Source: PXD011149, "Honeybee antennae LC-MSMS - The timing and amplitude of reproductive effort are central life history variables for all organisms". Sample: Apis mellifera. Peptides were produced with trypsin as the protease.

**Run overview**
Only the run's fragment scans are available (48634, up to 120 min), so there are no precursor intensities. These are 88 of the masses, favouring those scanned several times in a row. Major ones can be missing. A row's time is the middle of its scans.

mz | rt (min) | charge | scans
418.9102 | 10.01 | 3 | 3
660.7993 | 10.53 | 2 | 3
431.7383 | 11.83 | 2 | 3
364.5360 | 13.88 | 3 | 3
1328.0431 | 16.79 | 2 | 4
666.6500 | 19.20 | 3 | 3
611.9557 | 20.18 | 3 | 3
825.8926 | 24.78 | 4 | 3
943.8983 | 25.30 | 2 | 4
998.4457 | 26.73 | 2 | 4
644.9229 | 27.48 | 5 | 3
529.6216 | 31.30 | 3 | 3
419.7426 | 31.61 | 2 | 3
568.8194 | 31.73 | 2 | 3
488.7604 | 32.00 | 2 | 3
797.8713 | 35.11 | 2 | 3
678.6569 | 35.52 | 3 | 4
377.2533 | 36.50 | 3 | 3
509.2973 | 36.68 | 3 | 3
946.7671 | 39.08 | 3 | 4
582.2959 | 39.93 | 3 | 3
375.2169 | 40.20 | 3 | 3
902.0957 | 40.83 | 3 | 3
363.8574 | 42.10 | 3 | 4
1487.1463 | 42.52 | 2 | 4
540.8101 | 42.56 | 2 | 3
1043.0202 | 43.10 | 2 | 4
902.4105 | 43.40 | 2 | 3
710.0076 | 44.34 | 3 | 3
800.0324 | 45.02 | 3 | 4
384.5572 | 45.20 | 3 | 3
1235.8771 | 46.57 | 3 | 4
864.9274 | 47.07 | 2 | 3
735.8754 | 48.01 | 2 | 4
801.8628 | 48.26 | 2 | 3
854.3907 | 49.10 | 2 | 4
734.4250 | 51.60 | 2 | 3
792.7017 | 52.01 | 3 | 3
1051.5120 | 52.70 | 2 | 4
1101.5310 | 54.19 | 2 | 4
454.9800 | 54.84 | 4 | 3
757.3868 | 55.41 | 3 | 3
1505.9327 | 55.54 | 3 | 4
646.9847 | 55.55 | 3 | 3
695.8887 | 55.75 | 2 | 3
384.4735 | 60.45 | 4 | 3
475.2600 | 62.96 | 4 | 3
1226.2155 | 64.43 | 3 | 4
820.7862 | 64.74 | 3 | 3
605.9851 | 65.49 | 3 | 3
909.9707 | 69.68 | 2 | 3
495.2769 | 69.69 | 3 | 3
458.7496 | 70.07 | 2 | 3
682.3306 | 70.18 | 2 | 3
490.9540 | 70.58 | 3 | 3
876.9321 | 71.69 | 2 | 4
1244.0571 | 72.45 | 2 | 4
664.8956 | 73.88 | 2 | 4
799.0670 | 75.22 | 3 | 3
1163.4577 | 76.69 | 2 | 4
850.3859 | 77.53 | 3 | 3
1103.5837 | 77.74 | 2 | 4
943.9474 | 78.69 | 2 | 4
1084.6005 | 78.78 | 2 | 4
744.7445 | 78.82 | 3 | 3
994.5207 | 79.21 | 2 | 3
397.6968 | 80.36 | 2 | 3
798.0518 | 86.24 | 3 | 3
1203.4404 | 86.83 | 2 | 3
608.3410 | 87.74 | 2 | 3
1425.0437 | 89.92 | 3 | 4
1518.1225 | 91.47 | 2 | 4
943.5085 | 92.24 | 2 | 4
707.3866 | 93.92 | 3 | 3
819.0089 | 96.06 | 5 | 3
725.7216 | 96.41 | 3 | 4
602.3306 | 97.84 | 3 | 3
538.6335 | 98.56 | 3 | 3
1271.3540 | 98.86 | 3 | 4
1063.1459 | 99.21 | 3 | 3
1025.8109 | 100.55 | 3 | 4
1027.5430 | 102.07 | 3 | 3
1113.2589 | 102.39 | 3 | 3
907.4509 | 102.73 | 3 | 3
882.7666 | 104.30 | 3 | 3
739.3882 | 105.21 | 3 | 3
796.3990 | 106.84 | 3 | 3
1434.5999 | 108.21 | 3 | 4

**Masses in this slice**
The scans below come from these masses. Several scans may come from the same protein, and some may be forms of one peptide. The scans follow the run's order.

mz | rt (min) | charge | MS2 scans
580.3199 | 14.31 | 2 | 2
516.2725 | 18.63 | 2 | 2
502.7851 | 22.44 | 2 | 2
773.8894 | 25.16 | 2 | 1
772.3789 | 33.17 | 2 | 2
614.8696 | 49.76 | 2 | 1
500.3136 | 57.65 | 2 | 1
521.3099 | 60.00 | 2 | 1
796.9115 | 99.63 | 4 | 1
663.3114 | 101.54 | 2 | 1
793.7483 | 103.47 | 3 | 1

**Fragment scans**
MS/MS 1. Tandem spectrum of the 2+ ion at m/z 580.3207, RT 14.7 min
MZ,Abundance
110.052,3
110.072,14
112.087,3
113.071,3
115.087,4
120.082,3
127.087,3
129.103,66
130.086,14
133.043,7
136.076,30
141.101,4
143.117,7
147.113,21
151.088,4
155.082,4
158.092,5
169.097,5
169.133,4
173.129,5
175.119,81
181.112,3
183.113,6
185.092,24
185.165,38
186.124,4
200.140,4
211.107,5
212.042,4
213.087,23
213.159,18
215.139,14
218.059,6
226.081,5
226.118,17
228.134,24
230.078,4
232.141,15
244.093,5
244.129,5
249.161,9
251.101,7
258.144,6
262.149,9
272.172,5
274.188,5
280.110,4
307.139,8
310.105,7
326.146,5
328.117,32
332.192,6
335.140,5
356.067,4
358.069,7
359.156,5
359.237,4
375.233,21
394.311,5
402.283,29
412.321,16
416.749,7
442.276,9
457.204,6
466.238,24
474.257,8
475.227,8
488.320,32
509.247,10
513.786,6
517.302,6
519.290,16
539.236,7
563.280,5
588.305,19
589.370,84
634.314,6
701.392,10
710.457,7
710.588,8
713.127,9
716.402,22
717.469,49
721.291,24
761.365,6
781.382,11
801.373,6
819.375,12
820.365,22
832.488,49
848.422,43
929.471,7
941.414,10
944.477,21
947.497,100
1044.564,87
Peptide call: LVVSEDDVRK (99%)
Protein: Selenide, water dikinase (LOC410258, A0A8U0WY11)
Explained peaks: 112.09 imm(R-NH3) | 129.10 y(1)-H2O | 130.09 y(1)-NH3 | 147.11 y(1) | 185.17 a(2) | 213.16 b(2) | 402.28 y(3) | 517.30 y(4) | 761.37 y(6) | 848.42 y(7) | 929.47 y(8)-H2O | 947.50 y(8)
Apparently also in the isolation window: DPDDKTILSR, 2+, precursor 580.30. Ions: 175.12 y(1) | 213.09 b(2) | 262.15 y(2) | 375.23 y(3) | 488.32 y(4) | 589.37 y(5) | 832.49 y(7) | 1044.56 y(9)

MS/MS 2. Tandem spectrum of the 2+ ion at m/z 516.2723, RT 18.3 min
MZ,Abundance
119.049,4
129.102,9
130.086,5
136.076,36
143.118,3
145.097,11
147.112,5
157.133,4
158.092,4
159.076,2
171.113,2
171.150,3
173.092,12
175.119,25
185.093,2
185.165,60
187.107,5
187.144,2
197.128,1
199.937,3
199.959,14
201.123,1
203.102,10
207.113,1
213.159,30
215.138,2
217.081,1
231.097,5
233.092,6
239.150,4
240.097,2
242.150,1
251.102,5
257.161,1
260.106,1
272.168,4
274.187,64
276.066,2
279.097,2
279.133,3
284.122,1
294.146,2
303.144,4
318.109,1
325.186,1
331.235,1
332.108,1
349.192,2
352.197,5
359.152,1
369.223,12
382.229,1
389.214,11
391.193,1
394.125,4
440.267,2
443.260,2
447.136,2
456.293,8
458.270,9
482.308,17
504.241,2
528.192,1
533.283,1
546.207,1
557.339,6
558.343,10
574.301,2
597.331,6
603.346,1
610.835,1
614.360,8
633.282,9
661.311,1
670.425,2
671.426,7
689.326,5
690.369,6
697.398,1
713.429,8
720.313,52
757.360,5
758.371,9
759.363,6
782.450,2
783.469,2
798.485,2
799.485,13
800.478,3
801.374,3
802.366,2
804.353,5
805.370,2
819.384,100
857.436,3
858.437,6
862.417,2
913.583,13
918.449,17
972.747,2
Against scan 1, this peptide measures about 128.10 Da lighter. The peaks in common include that scan's b(2). Shifted by that mass: scan 1's y(3) to 274.19 (y(2) here), y(4) to 389.21 (y(3) here), y(6) to 633.28 (y(5) here), y(7) to 720.31 (y(6) here), y(8) to 819.38 (y(7) here).
Peptide call: LVVSEDDVR (99%)
Protein: Selenide, water dikinase (LOC410258, A0A8U0WY11)
Explained peaks: 158.09 y(1)-NH3 | 175.12 y(1) | 185.17 a(2) | 187.11 int VS | 213.16 b(2) | 217.08 int SE | 257.16 y(2)-NH3 | 274.19 y(2) | 332.11 int SED | 389.21 y(3) | 447.14 int SEDD | 504.24 y(4) | 633.28 y(5) | 720.31 y(6) | 801.37 y(7)-H2O | 819.38 y(7) | 918.45 y(8)
Apparently also in the isolation window: TAVC[Carbamidomethyl]DIPPR, 2+, precursor 514.76. Ions: 173.09 b(2) | 369.22 y(3) | 482.31 y(4) | 597.33 y(5) | 757.36 y(6)

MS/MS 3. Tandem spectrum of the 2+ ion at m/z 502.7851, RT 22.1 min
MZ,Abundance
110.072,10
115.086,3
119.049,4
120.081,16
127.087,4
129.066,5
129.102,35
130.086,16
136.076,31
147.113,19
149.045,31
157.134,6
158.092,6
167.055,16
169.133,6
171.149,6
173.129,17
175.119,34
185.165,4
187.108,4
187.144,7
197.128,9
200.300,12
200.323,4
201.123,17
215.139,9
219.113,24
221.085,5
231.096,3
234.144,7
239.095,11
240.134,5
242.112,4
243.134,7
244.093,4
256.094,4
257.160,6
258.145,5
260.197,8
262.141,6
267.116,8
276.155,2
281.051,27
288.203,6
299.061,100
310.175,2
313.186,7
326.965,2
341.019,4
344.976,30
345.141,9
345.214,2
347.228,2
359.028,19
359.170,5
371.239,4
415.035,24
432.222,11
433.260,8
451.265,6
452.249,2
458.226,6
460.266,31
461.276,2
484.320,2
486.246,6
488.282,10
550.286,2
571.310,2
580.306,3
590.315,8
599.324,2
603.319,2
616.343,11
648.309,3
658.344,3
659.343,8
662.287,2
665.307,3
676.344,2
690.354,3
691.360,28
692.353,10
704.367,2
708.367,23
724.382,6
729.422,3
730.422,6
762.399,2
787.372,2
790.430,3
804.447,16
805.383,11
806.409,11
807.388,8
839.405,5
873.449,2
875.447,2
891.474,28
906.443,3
Peptide call: ISITENLSK (99%)
Protein: Protein catecholamines up (412094, A0A7M7GXG9)
Explained peaks: 129.10 y(1)-H2O | 130.09 y(1)-NH3 | 147.11 y(1) | 173.13 a(2) | 201.12 b(2) | 234.14 y(2) | 347.23 y(3) | 461.28 y(4) | 590.32 y(5) | 658.34 b(6) | 691.36 y(6) | 804.45 y(7) | 891.47 y(8)
Apparently also in the isolation window: YMQELYR, 2+, precursor 501.74. Ions: 175.12 y(1) | 451.27 y(3) | 580.31 y(4) | 708.37 y(5) | 839.41 y(6)

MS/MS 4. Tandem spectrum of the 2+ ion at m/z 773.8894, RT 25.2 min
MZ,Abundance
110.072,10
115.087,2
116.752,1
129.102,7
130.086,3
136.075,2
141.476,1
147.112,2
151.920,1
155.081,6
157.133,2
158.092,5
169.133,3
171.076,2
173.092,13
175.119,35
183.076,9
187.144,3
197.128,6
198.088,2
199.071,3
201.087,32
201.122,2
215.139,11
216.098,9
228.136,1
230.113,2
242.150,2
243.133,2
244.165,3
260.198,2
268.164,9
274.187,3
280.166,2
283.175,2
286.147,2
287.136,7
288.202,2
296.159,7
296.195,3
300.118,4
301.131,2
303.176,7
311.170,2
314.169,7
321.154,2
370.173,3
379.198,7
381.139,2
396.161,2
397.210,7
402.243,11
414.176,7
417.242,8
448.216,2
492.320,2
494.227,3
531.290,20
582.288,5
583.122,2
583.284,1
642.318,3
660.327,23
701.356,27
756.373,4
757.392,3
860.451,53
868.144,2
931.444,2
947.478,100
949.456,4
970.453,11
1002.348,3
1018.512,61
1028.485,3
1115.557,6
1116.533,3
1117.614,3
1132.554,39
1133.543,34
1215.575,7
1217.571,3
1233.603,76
Peptide call: EAITNASSLEEVQR (99%)
Protein: Probable U2 small nuclear ribonucleoprotein A' (412064, A0A7M7R9K0)
Explained peaks: 158.09 y(1)-NH3 | 173.09 a(2) | 175.12 y(1) | 183.08 b(2)-H2O | 187.14 int IT-CO | 197.13 int IT-H2O | 198.09 int TN-H2O | 201.09 b(2) | 201.12 int SL | 215.14 int IT | 216.10 int TN | 228.14 int VQ | 243.13 int LE | 286.15 y(2)-NH3 | 287.14 int TNA | 296.16 b(3)-H2O | 303.18 y(2) | 314.17 b(3) | 397.21 b(4)-H2O | 402.24 y(3) | 531.29 y(4) | 582.29 b(6)-H2O | 642.32 y(5)-H2O | 660.33 y(5) | 860.45 y(7) | 947.48 y(8) | 1018.51 y(9) | 1132.55 y(10) | 1215.58 y(11)-H2O | 1233.60 y(11)

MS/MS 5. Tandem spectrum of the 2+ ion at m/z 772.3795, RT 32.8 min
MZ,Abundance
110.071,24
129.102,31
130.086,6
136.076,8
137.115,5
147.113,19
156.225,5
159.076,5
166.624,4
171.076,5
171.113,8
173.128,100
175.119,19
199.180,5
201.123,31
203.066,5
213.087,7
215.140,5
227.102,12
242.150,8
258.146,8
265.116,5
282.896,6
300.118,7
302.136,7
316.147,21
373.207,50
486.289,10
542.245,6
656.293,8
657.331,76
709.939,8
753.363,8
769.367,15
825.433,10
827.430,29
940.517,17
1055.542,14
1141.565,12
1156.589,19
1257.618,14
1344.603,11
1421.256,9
Peptide call: no peptide assigned

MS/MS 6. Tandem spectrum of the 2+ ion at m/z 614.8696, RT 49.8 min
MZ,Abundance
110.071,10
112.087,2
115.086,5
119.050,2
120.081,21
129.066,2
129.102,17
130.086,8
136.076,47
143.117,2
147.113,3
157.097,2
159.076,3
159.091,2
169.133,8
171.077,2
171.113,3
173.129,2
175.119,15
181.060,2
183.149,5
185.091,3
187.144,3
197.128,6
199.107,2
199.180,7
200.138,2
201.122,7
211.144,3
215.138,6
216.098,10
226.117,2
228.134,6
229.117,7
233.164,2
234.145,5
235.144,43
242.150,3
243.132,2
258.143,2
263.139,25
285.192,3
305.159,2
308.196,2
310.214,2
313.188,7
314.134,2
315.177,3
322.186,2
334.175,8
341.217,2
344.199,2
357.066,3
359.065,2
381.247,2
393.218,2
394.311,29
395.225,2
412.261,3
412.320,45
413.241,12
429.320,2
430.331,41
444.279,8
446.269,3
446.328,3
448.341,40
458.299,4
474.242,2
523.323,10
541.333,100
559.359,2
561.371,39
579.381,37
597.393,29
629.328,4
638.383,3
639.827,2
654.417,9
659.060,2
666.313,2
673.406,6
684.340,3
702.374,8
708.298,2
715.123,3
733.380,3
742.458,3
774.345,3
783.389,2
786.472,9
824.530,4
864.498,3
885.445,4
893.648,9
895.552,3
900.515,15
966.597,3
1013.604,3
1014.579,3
Peptide call: YVAAGLIPPLSK (99%)
Protein: NADH dehydrogenase [ubiquinone] 1 alpha subcomplex assembly factor 3 (102656215, A0A7M7GWD6)
Explained peaks: 129.10 y(1)-H2O | 130.09 y(1)-NH3 | 136.08 imm(Y) | 147.11 y(1) | 234.15 y(2) | 235.14 a(2) | 242.15 int VAA | 263.14 b(2) | 308.20 int IPP | 313.19 int AAGL | 334.18 b(3) | 381.25 int GLIP | 395.23 int PPLS | 444.28 y(4) | 523.32 y(5)-H2O | 541.33 y(5) | 654.42 y(6) | 824.53 y(8) | 864.50 b(9)-H2O | 895.55 y(9) | 966.60 y(10)

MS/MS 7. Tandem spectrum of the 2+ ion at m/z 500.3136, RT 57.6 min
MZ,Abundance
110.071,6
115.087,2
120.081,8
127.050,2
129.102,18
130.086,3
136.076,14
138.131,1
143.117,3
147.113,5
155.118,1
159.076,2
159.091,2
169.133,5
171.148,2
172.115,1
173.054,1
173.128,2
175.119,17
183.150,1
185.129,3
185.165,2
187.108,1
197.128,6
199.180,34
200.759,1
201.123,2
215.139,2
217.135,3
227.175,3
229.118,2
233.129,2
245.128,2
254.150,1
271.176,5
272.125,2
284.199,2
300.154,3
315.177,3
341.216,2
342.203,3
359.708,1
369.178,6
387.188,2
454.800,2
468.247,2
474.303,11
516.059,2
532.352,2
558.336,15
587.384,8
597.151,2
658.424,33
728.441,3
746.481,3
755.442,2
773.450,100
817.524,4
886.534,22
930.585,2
Peptide call: IIDALSVLR (99%)
Protein: Valine--tRNA ligase (LOC411734, A0A7M7GUB1)
Explained peaks: 173.13 int LS-CO | 175.12 y(1) | 185.13 int AL | 187.11 int SV | 199.18 a(2) | 201.12 int LS | 227.18 b(2) | 229.12 int ID | 271.18 y(2)-NH3 | 300.15 int IDA | 342.20 b(3) | 387.19 int DALS | 474.30 y(4) | 587.38 y(5) | 658.42 y(6) | 755.44 y(7)-H2O | 773.45 y(7) | 886.53 y(8)

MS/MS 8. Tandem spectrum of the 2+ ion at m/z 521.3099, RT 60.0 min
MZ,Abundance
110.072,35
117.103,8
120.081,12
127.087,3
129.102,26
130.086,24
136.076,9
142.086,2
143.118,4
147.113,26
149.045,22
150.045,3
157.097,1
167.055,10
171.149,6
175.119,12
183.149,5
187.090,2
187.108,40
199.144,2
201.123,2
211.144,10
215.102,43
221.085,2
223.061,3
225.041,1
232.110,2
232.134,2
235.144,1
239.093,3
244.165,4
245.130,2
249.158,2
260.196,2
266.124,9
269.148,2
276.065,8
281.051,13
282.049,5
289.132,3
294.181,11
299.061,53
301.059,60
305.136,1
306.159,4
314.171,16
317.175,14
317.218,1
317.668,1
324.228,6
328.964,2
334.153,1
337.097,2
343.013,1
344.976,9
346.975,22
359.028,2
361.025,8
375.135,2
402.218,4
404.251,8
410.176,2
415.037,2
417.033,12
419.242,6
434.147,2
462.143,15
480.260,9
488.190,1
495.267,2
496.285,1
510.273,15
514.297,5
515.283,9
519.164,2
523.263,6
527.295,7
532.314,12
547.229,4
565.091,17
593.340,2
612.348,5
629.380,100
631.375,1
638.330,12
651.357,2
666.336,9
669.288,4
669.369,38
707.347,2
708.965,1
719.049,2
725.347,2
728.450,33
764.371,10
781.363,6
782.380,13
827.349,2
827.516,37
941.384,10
Peptide call: DVVVPLIMR (99%)
Protein: Selenide, water dikinase (LOC410258, A0A8U0WY11)
Explained peaks: 175.12 y(1) | 187.11 a(2) | 215.10 b(2) | 289.13 y(2)-NH3 | 306.16 y(2) | 314.17 b(3) | 324.23 int PLI | 402.22 y(3)-NH3 | 419.24 y(3) | 612.35 y(5)-NH3 | 629.38 y(5) | 728.45 y(6) | 827.52 y(7)
Apparently also in the isolation window: VC[Carbamidomethyl]DWWFK, 2+, precursor 520.74. Ions: 147.11 y(1) | 294.18 y(2) | 375.14 b(3) | 480.26 y(3) | 666.34 y(4) | 781.36 y(5)

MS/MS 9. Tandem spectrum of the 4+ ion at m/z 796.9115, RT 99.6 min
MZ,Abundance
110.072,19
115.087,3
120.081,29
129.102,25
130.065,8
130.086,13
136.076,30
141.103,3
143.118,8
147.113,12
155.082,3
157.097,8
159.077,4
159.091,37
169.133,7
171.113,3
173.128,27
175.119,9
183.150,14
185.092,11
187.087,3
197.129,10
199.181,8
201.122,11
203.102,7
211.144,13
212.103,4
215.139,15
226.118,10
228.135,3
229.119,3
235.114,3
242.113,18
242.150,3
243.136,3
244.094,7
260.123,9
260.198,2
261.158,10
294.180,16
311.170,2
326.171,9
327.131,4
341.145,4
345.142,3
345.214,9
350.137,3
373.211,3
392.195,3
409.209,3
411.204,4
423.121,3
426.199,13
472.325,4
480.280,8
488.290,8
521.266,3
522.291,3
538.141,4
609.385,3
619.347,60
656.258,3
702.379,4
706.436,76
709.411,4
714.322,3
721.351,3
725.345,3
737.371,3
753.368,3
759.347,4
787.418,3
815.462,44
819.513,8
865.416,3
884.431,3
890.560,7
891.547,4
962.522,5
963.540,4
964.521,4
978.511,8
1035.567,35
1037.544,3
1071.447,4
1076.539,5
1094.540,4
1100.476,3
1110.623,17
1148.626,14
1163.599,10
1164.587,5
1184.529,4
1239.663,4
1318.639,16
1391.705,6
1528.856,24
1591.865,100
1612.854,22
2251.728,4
Peptide call: unassigned

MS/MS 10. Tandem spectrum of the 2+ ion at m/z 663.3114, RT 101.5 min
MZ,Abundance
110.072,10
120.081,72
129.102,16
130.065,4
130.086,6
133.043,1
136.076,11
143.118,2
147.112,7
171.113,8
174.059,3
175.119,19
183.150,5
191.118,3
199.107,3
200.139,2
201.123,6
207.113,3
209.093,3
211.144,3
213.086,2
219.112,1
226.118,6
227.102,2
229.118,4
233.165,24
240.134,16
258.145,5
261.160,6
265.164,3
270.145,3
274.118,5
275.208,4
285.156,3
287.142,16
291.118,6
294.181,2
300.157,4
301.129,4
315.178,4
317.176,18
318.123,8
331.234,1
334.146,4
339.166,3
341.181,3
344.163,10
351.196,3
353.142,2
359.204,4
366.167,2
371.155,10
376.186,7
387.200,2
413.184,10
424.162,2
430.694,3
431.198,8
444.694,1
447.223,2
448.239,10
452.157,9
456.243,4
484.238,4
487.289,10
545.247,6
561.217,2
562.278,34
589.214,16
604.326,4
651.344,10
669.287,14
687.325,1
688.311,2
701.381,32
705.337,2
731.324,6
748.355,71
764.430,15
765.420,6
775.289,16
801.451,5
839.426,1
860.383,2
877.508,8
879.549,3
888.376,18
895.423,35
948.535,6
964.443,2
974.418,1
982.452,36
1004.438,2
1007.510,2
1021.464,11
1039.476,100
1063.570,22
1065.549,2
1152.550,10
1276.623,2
Peptide call: [Acetyl]-MIGSFWNLC[Carbamidomethyl]R (99%)
Protein: Nuclear protein MDM1 (LOC552243, A0A7M7H691)
Explained peaks: 120.08 imm(F) | 133.04 imm(C(cam)) | 143.12 int IG-CO | 171.11 int IG | 174.06 b(1) | 175.12 y(1) | 240.13 int IGS-H2O | 258.15 int IGS | 287.14 b(2) | 301.13 int WN | 318.12 y(2)-NH3 | 344.16 b(3) | 366.17 y(5)-NH3(2+) | 413.18 b(4)-H2O | 431.20 b(4) | 448.24 y(3) | 545.25 y(4)-NH3 | 562.28 y(4) | 731.32 y(5)-NH3 | 748.36 y(5) | 860.38 b(7)-H2O | 895.42 y(6) | 964.44 y(7)-H2O | 982.45 y(7) | 1021.46 y(8)-H2O | 1039.48 y(8) | 1152.55 y(9)

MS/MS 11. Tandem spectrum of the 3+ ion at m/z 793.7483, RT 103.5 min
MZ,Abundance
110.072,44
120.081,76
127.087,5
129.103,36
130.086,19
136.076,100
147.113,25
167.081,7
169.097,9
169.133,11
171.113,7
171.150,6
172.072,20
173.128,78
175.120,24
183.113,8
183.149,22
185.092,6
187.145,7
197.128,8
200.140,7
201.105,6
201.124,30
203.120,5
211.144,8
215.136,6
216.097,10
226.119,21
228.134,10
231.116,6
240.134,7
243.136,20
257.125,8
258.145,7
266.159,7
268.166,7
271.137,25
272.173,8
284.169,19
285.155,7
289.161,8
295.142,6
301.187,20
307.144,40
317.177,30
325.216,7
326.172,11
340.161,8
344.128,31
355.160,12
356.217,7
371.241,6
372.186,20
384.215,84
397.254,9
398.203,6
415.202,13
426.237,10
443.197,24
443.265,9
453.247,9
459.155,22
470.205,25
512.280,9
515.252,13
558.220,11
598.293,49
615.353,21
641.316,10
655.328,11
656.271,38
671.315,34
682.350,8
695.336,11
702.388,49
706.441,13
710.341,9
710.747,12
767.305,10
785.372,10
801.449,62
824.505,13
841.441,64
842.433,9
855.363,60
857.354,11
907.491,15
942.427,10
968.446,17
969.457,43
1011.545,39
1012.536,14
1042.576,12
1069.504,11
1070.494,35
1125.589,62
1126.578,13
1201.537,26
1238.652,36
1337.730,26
Peptide call: SLGNVIDPMDVINGISLEDLHK (99%)
Protein: Valine--tRNA ligase (LOC411734, A0A7M7GUB1)
Explained peaks: 110.07 imm(H) | 129.10 y(1)-H2O | 130.09 y(1)-NH3 | 147.11 y(1) | 173.13 a(2) | 183.11 b(2)-H2O | 201.12 b(2) | 240.13 b(3)-H2O | 258.15 b(3) | 266.16 y(2)-H2O | 271.14 int GNV | 284.17 y(2) | 285.16 int LGN | 326.17 int IDP | 344.13 int DPM | 355.16 b(4)-NH3 | 372.19 b(4) | 397.25 y(3) | 443.20 int PMDV | 453.25 b(5)-H2O | 459.16 int DPMD | 512.28 y(4) | 641.32 y(5) | 682.35 b(7)-NH3 | 841.44 y(7) | 1011.55 y(9) | 1125.59 y(10) | 1238.65 y(11) | 1337.73 y(12)

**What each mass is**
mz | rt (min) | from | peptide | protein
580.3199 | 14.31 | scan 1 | LVVSEDDVRK | Selenide, water dikinase (A0A8U0WY11)
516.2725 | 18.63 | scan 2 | LVVSEDDVR | Selenide, water dikinase (A0A8U0WY11)
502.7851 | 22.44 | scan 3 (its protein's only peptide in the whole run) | ISITENLSK | Protein catecholamines up (A0A7M7GXG9) (rests on one peptide)
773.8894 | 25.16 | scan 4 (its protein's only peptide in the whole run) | EAITNASSLEEVQR | Probable U2 small nuclear ribonucleoprotein A' (A0A7M7R9K0) (rests on one peptide)
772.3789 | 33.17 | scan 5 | unassigned | -
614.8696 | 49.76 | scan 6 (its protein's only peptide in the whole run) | YVAAGLIPPLSK | NADH dehydrogenase [ubiquinone] 1 alpha subcomplex assembly factor 3 (A0A7M7GWD6) (rests on one peptide)
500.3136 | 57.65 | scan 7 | IIDALSVLR | Valine--tRNA ligase (A0A7M7GUB1)
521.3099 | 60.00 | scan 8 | DVVVPLIMR | Selenide, water dikinase (A0A8U0WY11)
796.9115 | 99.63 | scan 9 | unassigned | -
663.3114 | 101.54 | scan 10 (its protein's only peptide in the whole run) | [Acetyl]-MIGSFWNLC[Carbamidomethyl]R | Nuclear protein MDM1 (A0A7M7H691) (rests on one peptide)
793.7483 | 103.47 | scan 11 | SLGNVIDPMDVINGISLEDLHK | Valine--tRNA ligase (A0A7M7GUB1)

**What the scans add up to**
- Scans 1, 2 and 8: 3 peptides of Selenide, water dikinase (LOC410258, A0A8U0WY11). These scans cover residues 169-177 and 257-266 of its 413 residues.
- Scans 7 and 11: 2 peptides of Valine--tRNA ligase (LOC411734, A0A7M7GUB1). These scans cover residues 652-673 and 1139-1147 of its 1149 residues.